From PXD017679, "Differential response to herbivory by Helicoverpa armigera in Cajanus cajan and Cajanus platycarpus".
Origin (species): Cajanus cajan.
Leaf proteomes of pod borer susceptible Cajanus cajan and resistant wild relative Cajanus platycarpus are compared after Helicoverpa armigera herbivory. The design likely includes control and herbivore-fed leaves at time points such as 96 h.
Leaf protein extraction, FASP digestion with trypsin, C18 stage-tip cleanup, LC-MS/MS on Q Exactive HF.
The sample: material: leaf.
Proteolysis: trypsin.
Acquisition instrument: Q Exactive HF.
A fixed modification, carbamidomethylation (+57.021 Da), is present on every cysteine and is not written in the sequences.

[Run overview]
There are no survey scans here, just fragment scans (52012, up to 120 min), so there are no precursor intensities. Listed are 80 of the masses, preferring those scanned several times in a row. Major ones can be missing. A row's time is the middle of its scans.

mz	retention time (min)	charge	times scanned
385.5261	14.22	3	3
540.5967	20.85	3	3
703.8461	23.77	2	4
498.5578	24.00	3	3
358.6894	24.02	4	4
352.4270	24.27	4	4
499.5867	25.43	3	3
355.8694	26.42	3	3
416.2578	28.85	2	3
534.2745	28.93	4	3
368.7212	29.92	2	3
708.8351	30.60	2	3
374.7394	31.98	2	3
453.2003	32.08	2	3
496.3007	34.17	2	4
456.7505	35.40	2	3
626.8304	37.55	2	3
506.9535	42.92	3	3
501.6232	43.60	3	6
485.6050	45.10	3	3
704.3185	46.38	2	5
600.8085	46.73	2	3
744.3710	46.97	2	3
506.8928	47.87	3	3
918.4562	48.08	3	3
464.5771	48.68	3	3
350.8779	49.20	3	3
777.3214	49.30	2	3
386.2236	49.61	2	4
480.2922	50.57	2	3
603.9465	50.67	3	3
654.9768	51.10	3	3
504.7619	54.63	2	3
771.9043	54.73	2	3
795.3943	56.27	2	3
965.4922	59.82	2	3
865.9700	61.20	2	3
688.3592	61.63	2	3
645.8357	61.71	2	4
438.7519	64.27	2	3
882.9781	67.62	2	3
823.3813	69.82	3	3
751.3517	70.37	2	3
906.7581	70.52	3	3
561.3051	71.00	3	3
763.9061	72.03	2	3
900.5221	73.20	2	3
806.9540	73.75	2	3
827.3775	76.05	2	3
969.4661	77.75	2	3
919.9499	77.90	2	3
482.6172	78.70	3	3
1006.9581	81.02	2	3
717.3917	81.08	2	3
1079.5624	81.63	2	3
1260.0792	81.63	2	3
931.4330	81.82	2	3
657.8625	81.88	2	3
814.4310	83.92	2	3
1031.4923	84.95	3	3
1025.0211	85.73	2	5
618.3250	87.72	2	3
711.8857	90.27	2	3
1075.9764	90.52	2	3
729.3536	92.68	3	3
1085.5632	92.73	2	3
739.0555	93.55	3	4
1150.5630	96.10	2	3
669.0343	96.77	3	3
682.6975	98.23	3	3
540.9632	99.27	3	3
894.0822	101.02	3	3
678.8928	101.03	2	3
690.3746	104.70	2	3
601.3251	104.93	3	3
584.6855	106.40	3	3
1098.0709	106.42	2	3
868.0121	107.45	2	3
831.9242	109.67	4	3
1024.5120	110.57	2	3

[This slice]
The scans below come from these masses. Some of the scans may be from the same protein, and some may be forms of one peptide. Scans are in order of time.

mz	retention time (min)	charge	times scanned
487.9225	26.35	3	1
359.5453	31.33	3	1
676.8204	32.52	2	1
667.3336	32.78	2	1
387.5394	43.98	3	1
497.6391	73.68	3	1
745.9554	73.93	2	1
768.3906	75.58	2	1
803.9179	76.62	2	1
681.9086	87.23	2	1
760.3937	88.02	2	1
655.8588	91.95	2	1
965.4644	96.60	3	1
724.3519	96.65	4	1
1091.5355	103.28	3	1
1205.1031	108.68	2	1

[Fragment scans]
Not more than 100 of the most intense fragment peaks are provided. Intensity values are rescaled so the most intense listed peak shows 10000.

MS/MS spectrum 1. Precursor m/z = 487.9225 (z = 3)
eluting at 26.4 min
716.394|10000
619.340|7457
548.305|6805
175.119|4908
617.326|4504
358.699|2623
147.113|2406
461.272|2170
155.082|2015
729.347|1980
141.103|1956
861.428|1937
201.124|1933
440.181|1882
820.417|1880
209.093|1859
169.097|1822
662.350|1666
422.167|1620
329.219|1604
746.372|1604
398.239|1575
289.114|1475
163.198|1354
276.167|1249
Match: KSLSSNEPASSNIK
Est. probability: 0.99
Source protein: Ras-related protein RABA2a (KK1_017792, A0A151T882)
Interpreted peaks:
716.394,y7
619.340,y6
548.305,y5
617.326,b6
358.699,y7 2+
147.113,y1
461.272,y4
729.347,b7-NH3
141.103,int. PA-CO
201.124,int. SL
169.097,int. PA
329.219,b3
746.372,b7
398.239,b4-H2O
289.114,int. SSN

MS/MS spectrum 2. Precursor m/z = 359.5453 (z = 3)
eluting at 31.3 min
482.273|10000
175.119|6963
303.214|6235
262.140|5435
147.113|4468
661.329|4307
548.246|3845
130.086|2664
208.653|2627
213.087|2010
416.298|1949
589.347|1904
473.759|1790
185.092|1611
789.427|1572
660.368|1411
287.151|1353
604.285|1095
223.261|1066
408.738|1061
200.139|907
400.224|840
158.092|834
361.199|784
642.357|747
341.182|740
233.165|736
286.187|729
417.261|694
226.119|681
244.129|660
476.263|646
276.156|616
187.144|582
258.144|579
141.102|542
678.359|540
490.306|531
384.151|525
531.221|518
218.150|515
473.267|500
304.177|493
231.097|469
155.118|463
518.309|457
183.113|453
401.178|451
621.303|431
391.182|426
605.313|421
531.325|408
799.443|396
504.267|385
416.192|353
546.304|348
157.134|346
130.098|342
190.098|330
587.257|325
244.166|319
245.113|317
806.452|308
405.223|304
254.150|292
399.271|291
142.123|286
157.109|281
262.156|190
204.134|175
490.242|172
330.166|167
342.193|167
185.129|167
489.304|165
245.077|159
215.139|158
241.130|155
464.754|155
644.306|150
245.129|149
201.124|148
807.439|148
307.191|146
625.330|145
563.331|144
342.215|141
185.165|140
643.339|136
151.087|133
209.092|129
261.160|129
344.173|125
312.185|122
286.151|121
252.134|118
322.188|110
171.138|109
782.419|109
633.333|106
Match: LFREDIKR
Est. probability: 0.99
Source protein: phosphoribosylformylglycinamidine synthase (KK1_045178, A0A151QUH5)
Interpreted peaks:
482.273,y7 2+
175.119,y1
303.214,y2
661.329,b5
548.246,int. FRED
208.653,y3 2+
416.298,y3
473.759,y7-NH3 2+
660.368,y5
408.738,y6 2+
200.139,y3-NH3 2+
400.224,y6-NH3 2+
158.092,y1-NH3
642.357,y5-H2O
233.165,a2
286.187,y2-NH3
417.261,b3
473.267,y7-H2O 2+
304.177,int. FR
518.309,a4
401.178,int. RED
531.325,y4
799.443,y6-NH3
546.304,b4
399.271,y3-NH3
157.109,y1-H2O
245.077,int. ED
644.306,b5-NH3
643.339,y5-NH3
261.160,b2
286.151,int. RE
633.333,a5

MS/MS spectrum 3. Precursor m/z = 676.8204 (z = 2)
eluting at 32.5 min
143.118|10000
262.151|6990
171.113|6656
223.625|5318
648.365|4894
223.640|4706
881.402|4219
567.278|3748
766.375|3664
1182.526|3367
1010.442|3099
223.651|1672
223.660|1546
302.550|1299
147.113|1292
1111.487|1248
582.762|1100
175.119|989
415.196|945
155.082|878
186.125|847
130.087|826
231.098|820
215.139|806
Match: AVATEDAQGYAEK
Est. probability: 0.99
Source protein: Ras-related protein RABA2a (KK1_017792, A0A151T882)
Interpreted peaks:
143.118,a2
171.113,b2
881.402,y8
567.278,y5
766.375,y7
1182.526,y11
1010.442,y9
147.113,y1
1111.487,y10
582.762,y11-H2O 2+
130.087,y1-NH3
231.098,int. TE

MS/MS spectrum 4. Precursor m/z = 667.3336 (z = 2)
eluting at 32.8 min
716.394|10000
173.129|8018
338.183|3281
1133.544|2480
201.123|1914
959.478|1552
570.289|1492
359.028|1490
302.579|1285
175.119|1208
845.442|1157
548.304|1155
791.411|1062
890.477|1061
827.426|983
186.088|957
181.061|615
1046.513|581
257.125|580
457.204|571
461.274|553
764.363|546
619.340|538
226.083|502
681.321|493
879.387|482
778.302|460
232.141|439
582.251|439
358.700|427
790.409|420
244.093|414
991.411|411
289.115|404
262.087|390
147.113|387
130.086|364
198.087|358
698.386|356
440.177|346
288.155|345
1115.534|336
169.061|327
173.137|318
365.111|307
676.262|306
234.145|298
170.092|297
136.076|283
Compared with scan 1, this peptide measures about 128.09 Da lighter. The peaks in common include that scan's y1, y4, y5, y6, y7 and y7 2+. Moved by the same mass: that scan's b3 to 201.123 (b2 here).
Match: SLSSNEPASSNIK
Est. probability: 0.99
Source protein: Ras-related protein RABA2a (KK1_017792, A0A151T882)
Interpreted peaks:
716.394,y7
173.129,a2
1133.544,y11
201.123,b2
959.478,y9
570.289,int. PASSNI
845.442,y8
548.304,y5
827.426,y8-H2O
1046.513,y10
457.204,int. PASSN
461.274,y4
619.340,y6
226.083,int. NE-H2O
358.700,y7 2+
244.093,int. NE
289.115,int. SSN
147.113,y1
130.086,y1-NH3
698.386,y7-H2O
288.155,b3
1115.534,y11-H2O

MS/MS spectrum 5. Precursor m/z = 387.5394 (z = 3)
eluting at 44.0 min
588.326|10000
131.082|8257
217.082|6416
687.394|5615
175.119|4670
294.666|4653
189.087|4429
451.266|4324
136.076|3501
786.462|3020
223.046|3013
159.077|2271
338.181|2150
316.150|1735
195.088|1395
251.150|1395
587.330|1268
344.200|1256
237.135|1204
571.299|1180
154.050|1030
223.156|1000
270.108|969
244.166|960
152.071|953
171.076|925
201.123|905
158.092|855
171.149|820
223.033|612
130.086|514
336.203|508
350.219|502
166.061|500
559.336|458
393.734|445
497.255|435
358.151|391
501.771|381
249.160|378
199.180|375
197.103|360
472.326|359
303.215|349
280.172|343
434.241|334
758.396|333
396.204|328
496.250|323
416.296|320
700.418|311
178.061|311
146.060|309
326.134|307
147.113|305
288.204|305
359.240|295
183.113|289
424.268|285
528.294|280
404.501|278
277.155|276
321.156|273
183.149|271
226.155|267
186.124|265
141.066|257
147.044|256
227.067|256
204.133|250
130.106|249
Match: SASEVVHLYR
Est. probability: 0.99
Source protein: phosphoribosylformylglycinamidine synthase (KK1_045178, A0A151QUH5)
Interpreted peaks:
588.326,y4
131.082,a2
217.082,int. SE
687.394,y5
175.119,y1
294.666,y4 2+
189.087,int. SE-CO
451.266,y3
136.076,Y immonium
786.462,y6
159.077,b2
338.181,y2
316.150,int. SEV
251.150,int. HL
344.200,y5 2+
237.135,int. VH
571.299,y4-NH3
223.156,int. HL-CO
158.092,y1-NH3
336.203,int. VVH
350.219,int. VHL
393.734,y6 2+
501.771,y8 2+
249.160,int. LY-CO
434.241,y3-NH3
277.155,int. LY
321.156,y2-NH3
141.066,b2-H2O

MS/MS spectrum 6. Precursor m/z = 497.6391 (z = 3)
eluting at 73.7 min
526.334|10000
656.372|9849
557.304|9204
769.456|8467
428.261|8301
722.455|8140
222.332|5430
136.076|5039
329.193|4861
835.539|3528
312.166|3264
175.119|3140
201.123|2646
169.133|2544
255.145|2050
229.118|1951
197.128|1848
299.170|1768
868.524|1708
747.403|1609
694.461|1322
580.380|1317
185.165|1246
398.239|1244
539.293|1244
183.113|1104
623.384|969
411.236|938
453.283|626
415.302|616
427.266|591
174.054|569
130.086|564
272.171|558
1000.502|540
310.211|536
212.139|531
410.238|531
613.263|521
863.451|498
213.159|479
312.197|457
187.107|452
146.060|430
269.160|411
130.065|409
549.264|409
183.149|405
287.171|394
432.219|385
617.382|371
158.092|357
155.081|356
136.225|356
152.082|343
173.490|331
Match: KQGLVPVIVEVGPR
Est. probability: 0.99
Source protein: phosphoribosylformylglycinamidine synthase (KK1_045178, A0A151QUH5)
Interpreted peaks:
526.334,b5
656.372,y6
557.304,y5
769.456,y7
428.261,y4
722.455,b7
329.193,y3
835.539,b8
312.166,y3-NH3
175.119,y1
201.123,int. VE-CO
169.133,int. VP-CO
255.145,y2-NH3
229.118,int. VE
197.128,int. VP
299.170,int. QGL
868.524,y8
694.461,a7
185.165,int. LV-CO
398.239,int. QGLV
539.293,y5-H2O
623.384,b6
411.236,y4-NH3
427.266,b4
272.171,y2
310.211,int. LVP
410.238,b4-NH3
213.159,int. LV
312.197,b6 2+
158.092,y1-NH3
155.081,int. GP

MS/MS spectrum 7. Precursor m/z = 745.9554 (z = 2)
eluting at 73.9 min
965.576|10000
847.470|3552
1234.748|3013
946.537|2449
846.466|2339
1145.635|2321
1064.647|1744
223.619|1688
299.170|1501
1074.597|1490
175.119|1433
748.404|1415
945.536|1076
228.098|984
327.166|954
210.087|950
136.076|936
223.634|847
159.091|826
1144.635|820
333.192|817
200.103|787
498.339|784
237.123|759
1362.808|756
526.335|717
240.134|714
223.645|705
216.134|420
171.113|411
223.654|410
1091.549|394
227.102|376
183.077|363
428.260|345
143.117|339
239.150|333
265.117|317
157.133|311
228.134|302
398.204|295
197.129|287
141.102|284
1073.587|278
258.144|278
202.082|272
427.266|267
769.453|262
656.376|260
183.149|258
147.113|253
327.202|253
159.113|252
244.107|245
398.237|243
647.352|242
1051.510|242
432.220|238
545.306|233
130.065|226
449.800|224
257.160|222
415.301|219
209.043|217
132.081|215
The same neutral mass as scan 6, at another charge and at about the same time. Recurring here: scan 6's b4, b5, y1, y4, y6 and y7.
Match: KQGLVPVIVEVGPR
Est. probability: 0.99
Source protein: phosphoribosylformylglycinamidine synthase (KK1_045178, A0A151QUH5)
Interpreted peaks:
965.576,y9
1234.748,y12
1064.647,y10
299.170,int. QGL
175.119,y1
498.339,a5
1362.808,y13
526.335,b5
240.134,b2-NH3
428.260,y4
239.150,b2-H2O
427.266,b4
769.453,y7
656.376,y6
398.237,int. QGLV
257.160,b2
Apparently also in the isolation window: ASSVAQVVTTLQER/2 at m/z 744.90, with y3 432.220, y4 545.306, y7 846.466, y8 945.536, y9 1073.587, y10 1144.635

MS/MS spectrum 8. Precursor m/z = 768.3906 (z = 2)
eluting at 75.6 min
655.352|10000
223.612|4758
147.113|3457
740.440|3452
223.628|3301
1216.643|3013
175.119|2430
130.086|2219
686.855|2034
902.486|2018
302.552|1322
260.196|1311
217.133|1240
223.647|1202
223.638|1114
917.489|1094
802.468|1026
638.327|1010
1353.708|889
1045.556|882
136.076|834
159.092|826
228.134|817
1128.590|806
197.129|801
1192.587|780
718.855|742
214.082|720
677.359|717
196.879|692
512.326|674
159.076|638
Match: VPFM(+15.99)QDSAAAELLK
Est. probability: 0.99
Source protein: phosphoribosylformylglycinamidine synthase (KK1_045178, A0A151QUH5)
Interpreted peaks:
147.113,y1
130.086,y1-NH3
686.855,y13-CH4SO 2+
260.196,y2
917.489,y9
802.468,y8
1045.556,y10
1128.590,y11-CH4SO
197.129,b2
1192.587,y11
718.855,y13 2+

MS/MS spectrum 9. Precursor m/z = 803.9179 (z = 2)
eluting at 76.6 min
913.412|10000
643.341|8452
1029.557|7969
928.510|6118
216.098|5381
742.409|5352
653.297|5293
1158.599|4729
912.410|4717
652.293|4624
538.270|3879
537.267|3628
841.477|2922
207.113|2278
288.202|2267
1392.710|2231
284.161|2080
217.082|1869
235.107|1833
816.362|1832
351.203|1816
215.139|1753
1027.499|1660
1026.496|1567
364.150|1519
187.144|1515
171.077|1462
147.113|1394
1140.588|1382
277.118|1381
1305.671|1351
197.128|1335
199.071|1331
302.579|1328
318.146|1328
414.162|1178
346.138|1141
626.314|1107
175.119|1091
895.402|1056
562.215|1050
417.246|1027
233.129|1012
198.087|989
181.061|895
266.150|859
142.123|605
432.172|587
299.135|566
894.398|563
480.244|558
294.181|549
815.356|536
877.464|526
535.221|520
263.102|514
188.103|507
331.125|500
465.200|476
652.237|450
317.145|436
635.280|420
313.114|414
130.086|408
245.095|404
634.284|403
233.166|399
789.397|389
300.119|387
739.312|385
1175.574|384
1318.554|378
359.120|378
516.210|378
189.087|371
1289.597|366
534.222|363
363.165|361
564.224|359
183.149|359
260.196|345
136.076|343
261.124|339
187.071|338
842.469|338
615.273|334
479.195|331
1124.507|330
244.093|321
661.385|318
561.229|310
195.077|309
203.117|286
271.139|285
Match: LTSFETSVVPEEIR
Est. probability: 0.99
Source protein: phosphoribosylformylglycinamidine synthase (KK1_045178, A0A151QUH5)
Interpreted peaks:
643.341,y5
1029.557,y9
928.510,y8
742.409,y6
1158.599,y10
841.477,y7
288.202,y2
1392.710,y12
284.161,b3-H2O
215.139,b2
364.150,int. SFE
187.144,a2
1140.588,y10-H2O
1305.671,y11
197.128,b2-H2O
346.138,int. SFE-H2O
626.314,y5-NH3
175.119,y1
417.246,y3
465.200,int. TSFE

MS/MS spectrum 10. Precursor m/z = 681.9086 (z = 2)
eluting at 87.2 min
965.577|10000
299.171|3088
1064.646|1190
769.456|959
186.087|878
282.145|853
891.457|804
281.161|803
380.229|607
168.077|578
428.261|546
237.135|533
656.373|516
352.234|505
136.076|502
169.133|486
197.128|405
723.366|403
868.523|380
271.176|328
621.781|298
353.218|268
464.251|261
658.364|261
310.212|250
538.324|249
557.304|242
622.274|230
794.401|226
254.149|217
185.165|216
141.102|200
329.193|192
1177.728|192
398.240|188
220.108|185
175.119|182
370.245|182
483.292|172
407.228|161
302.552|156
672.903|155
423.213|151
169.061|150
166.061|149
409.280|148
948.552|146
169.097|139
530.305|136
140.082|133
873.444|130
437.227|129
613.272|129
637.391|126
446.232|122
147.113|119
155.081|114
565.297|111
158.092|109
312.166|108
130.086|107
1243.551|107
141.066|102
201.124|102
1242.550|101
Against scan 6, the neutral mass is about 128.09 Da lighter. The peaks in common include scan 6's y1, y3, y4, y5, y6, y7 and y8. Shifted by that mass: scan 6's b4 to 299.171 (b3 here), b5 to 398.240 (b4 here).
Match: QGLVPVIVEVGPR
Est. probability: 0.99
Source protein: phosphoribosylformylglycinamidine synthase (KK1_045178, A0A151QUH5)
Interpreted peaks:
965.577,y9
299.171,b3
1064.646,y10
769.456,y7
186.087,b2
282.145,b3-NH3
281.161,b3-H2O
380.229,b4-H2O
168.077,b2-H2O
428.261,y4
656.373,y6
169.133,int. VP-CO
197.128,int. VP
868.523,y8
271.176,a3
310.212,int. LVP
538.324,int. PVIVE
557.304,y5
254.149,int. VGP
329.193,y3
1177.728,y11
398.240,b4
175.119,y1
370.245,a4
483.292,y9 2+
672.903,p-H2O 2+
169.061,b2-NH3
409.280,int. LVPV
948.552,y9-NH3
637.391,int. PVIVEV
155.081,int. GP
158.092,a2
312.166,y3-NH3
Apparently also in the isolation window: VHWKDDGFQEVLYTIPATGTGPYK/4 at m/z 681.34, with y1 147.113, b2 237.135, y3 407.228, b3 423.213, y4 464.251, y5 565.297, y7 723.366, y8 794.401, y9 891.457, b10 1242.550

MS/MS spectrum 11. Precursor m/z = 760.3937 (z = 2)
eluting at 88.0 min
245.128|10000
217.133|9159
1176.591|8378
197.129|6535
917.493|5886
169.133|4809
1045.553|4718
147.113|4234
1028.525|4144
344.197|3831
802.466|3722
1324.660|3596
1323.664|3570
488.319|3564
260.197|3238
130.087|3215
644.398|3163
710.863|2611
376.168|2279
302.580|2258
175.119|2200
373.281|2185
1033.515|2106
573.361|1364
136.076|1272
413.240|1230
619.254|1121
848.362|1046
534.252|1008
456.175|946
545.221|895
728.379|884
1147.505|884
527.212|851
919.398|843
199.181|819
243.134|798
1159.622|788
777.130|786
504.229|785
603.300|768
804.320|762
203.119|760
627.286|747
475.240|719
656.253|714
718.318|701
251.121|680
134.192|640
Against scan 8, this peptide measures about 15.99 Da lighter. Shared peaks include scan 8's b2, y1, y2, y8, y9 and y10. Shifted by that mass, divided by the ion's charge: scan 8's y11 to 1176.591, y13 2+ to 710.863.
Match: VPFMQDSAAAELLK
Est. probability: 0.99
Source protein: phosphoribosylformylglycinamidine synthase (KK1_045178, A0A151QUH5)
Interpreted peaks:
245.128,int. PF
217.133,int. PF-CO
1176.591,y11
197.129,b2
917.493,y9
169.133,a2
1045.553,y10
147.113,y1
1028.525,y10-NH3
344.197,b3
802.466,y8
1324.660,y12 iso1
1323.664,y12
260.197,y2
130.087,y1-NH3
644.398,y6
710.863,y13 2+
376.168,int. PFM
373.281,y3
573.361,y5
619.254,int. PFMQD
1147.505,b11
243.134,int. EL
504.229,int. PFMQ
603.300,b5
475.240,b4
718.318,b6

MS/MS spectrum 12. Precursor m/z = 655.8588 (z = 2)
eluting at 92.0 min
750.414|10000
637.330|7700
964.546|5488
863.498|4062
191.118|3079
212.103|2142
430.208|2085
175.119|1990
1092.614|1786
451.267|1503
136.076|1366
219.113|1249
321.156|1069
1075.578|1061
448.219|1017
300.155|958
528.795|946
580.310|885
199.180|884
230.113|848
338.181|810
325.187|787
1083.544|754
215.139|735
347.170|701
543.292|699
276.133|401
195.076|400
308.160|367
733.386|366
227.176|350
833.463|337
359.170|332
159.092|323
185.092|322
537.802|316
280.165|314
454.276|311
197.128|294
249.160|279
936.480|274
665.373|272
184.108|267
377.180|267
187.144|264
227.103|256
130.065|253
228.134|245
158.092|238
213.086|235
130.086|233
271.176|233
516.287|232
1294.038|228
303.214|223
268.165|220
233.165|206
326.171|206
Match: AFQTILGEIYR
Est. probability: 0.99
Source protein: Ras-related protein RABA2a (KK1_017792, A0A151T882)
Interpreted peaks:
750.414,y6
637.330,y5
964.546,y8
863.498,y7
191.118,a2
212.103,int. QT-H2O
430.208,b4-H2O
175.119,y1
1092.614,y9
451.267,y3
136.076,Y immonium
219.113,b2
321.156,y2-NH3
1075.578,y9-NH3
448.219,b4
300.155,int. LGE
580.310,y4
199.180,int. IL-CO
230.113,int. QT
338.181,y2
215.139,int. TI
347.170,b3
543.292,b5-H2O
276.133,int. FQ
733.386,y6-NH3
227.176,int. IL
359.170,int. FQT-H2O
537.802,y9-H2O 2+
197.128,int. TI-H2O
377.180,int. FQT
187.144,int. TI-CO
158.092,y1-NH3

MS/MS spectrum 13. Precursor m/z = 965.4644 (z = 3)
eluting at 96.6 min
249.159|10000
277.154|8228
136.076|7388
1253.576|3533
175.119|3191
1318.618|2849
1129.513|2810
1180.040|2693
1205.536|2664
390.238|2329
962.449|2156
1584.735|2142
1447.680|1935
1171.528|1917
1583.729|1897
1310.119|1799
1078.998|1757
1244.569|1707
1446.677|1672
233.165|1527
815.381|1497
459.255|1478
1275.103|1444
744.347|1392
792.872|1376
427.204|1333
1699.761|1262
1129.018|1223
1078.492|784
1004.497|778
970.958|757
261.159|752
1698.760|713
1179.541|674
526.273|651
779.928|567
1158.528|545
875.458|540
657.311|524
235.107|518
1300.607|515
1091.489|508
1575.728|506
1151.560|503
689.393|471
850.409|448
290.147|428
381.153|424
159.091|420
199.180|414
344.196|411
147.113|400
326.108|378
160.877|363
Match: YLLFTTSELQDHQINEFASMVHDR
Est. probability: 0.99
Source protein: phosphoribosylformylglycinamidine synthase (KK1_045178, A0A151QUH5)
Interpreted peaks:
249.159,a2
277.154,b2
136.076,Y immonium
175.119,y1
1318.618,y11
1129.513,y19 2+ iso1
1205.536,y10
390.238,b3
962.449,y8
1584.735,y13 iso1
1447.680,p 2+
1583.729,y13
1078.998,y18 2+ iso1
1244.569,y21-NH3 2+
1446.677,y12
233.165,int. LF-CO
815.381,y7
744.347,y6
427.204,y3
1699.761,y14 iso1
1129.018,y19 2+
1078.492,y18 2+
261.159,int. LF
1698.760,y14
1179.541,y20 2+
526.273,y4
657.311,y5
1300.607,y11-H2O
1091.489,y9
290.147,y2
381.153,int. QDH

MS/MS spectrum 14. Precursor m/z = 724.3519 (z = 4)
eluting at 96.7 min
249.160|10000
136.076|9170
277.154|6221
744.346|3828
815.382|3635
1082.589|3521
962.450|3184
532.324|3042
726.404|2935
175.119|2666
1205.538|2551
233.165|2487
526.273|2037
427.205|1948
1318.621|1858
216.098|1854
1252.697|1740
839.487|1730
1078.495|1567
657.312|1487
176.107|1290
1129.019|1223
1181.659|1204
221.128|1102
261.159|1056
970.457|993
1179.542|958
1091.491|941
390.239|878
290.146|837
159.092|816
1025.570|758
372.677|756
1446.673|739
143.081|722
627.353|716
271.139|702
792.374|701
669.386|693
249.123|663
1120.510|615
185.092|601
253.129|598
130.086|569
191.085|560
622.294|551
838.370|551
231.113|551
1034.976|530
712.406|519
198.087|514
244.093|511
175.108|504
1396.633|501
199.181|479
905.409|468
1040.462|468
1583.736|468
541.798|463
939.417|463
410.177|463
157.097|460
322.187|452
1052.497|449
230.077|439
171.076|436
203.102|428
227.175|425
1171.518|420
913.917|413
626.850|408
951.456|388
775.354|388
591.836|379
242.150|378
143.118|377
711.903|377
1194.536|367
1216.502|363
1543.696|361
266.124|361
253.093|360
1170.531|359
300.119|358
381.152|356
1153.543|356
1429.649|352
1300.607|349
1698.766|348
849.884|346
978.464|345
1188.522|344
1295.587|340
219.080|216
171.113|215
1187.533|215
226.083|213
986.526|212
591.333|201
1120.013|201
The same neutral mass as scan 13, in a different charge state and at about the same time. Shared peaks include scan 13's y10, y11, y12, y13, y14, y18 2+, y19 2+ and y20 2+.
Match: YLLFTTSELQDHQINEFASMVHDR
Est. probability: 0.99
Source protein: phosphoribosylformylglycinamidine synthase (KK1_045178, A0A151QUH5)
Interpreted peaks:
249.160,a2
136.076,Y immonium
277.154,b2
744.346,y6
815.382,y7
962.450,y8
175.119,y1
1205.538,y10
233.165,int. LF-CO
526.273,y4
427.205,y3
1318.621,y11
216.098,int. QD-CO
1078.495,y18 2+
657.312,y5
1129.019,y19 2+
221.128,int. FT-CO
261.159,int. LF
970.457,y16 2+
1179.542,y20 2+
1091.491,y9
390.239,b3
290.146,y2
372.677,y6 2+
1446.673,y12
792.374,y13 2+
249.123,int. FT
1120.510,y19-NH3 2+
185.092,int. TT-H2O
191.085,int. SM-CO
231.113,int. FT-H2O
1034.976,y17 2+
244.093,int. QD
175.108,int. TT-CO
199.181,int. LL-CO
905.409,y15-NH3 2+
1583.736,y13
410.177,y3-NH3
203.102,int. TT
227.175,int. LL
913.917,y15 2+
242.150,int. LQ
266.124,int. HQ
253.093,int. DH
1170.531,y20-H2O 2+
381.152,int. QDH
1429.649,y12-NH3
1300.607,y11-H2O
1698.766,y14
849.884,y14 2+
219.080,int. SM
1187.533,y10-H2O
1120.013,y19-H2O 2+

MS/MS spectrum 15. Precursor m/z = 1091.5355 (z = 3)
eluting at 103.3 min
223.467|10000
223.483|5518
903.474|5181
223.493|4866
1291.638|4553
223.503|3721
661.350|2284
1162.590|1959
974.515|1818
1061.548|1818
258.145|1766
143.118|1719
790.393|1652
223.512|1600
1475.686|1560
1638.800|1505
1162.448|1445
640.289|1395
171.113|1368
Match: AVATEDAQGYAEKEGLSFIETSALEATNVEK at M+1
Est. probability: 0.90
Source protein: Ras-related protein RABA2a (KK1_017792, A0A151T882)
Interpreted peaks:
903.474,y8
1291.638,y12
661.350,y6
1162.590,y11
974.515,y9
1061.548,y10
258.145,y2-H2O
143.118,a2
790.393,y7
640.289,b7-H2O
171.113,b2

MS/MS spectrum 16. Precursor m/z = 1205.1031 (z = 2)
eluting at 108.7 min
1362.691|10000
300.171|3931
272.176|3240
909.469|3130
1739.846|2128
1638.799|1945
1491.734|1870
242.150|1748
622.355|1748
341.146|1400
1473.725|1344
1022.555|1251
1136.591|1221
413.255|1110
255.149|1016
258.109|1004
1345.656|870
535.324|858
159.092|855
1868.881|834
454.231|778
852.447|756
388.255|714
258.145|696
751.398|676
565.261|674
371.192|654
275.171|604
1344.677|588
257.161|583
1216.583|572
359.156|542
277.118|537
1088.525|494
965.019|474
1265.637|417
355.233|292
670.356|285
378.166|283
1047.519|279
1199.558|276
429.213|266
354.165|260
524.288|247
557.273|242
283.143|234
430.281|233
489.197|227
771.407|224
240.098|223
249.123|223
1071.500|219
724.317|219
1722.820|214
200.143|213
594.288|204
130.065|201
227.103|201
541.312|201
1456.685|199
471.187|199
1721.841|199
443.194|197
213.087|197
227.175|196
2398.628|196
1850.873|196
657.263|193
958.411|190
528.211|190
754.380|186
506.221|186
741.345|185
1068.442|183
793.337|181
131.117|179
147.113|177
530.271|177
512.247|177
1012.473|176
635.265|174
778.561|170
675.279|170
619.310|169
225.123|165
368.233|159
Match: WLLQETFEPENLGTESFLQK
Est. probability: 0.99
Source protein: phosphoribosylformylglycinamidine synthase (KK1_045178, A0A151QUH5)
Interpreted peaks:
1362.691,y12
300.171,b2
272.176,a2
909.469,y8
1739.846,y15
1638.799,y14
1491.734,y13
242.150,int. LQ
622.355,y5
341.146,int. PEN
1473.725,y13-H2O
1022.555,y9
1136.591,y10
413.255,b3
258.109,int. QE
1345.656,y12-NH3
535.324,y4
159.092,W immonium
1868.881,y16
454.231,int. PENL
852.447,y7
388.255,y3
258.145,y2-NH3
751.398,y6
371.192,int. LQE
275.171,y2
1344.677,y12-H2O
257.161,y2-H2O
359.156,int. QET
277.118,int. FE
1265.637,y11
355.233,int. LLQ
670.356,b5
378.166,int. ETF
1047.519,b8
524.288,b4-NH3
771.407,b6
240.098,int. QE-H2O
249.123,int. TF
1722.820,y15-NH3
227.103,int. EP
541.312,b4
1721.841,y15-H2O
227.175,int. LL
1850.873,y16-H2O
754.380,b6-NH3
506.221,int. QETF
147.113,y1

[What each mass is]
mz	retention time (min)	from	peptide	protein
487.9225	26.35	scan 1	KSLSSNEPASSNIK	Ras-related protein RABA2a (A0A151T882)
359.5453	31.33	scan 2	LFREDIKR	phosphoribosylformylglycinamidine synthase (A0A151QUH5)
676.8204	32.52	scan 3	AVATEDAQGYAEK	Ras-related protein RABA2a (A0A151T882)
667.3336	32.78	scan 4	SLSSNEPASSNIK	Ras-related protein RABA2a (A0A151T882)
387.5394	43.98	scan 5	SASEVVHLYR	phosphoribosylformylglycinamidine synthase (A0A151QUH5)
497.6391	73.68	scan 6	KQGLVPVIVEVGPR	phosphoribosylformylglycinamidine synthase (A0A151QUH5)
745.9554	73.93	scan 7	KQGLVPVIVEVGPR	phosphoribosylformylglycinamidine synthase (A0A151QUH5)
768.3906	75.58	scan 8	VPFM(+15.99)QDSAAAELLK	phosphoribosylformylglycinamidine synthase (A0A151QUH5)
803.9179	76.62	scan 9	LTSFETSVVPEEIR	phosphoribosylformylglycinamidine synthase (A0A151QUH5)
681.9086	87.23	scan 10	QGLVPVIVEVGPR	phosphoribosylformylglycinamidine synthase (A0A151QUH5)
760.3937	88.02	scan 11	VPFMQDSAAAELLK	phosphoribosylformylglycinamidine synthase (A0A151QUH5)
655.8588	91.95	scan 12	AFQTILGEIYR	Ras-related protein RABA2a (A0A151T882)
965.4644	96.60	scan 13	YLLFTTSELQDHQINEFASMVHDR	phosphoribosylformylglycinamidine synthase (A0A151QUH5)
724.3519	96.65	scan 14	YLLFTTSELQDHQINEFASMVHDR	phosphoribosylformylglycinamidine synthase (A0A151QUH5)
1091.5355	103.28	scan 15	AVATEDAQGYAEKEGLSFIETSALEATNVEK at M+1	Ras-related protein RABA2a (A0A151T882)
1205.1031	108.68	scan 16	WLLQETFEPENLGTESFLQK	phosphoribosylformylglycinamidine synthase (A0A151QUH5)

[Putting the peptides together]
- Scans 1, 3, 4, 12 and 15: 5 peptides of Ras-related protein RABA2a (KK1_017792, A0A151T882). These scans cover residues 134-175 and 180-193 of its 215 residues.
- Scans 2, 5, 6, 7, 8, 9, 10, 11, 13, 14 and 16: 8 peptides of phosphoribosylformylglycinamidine synthase (KK1_045178, A0A151QUH5). These scans cover residues 84-107, 144-163, 166-179, 211-234, 244-257 and 291-298 of its 1188 residues.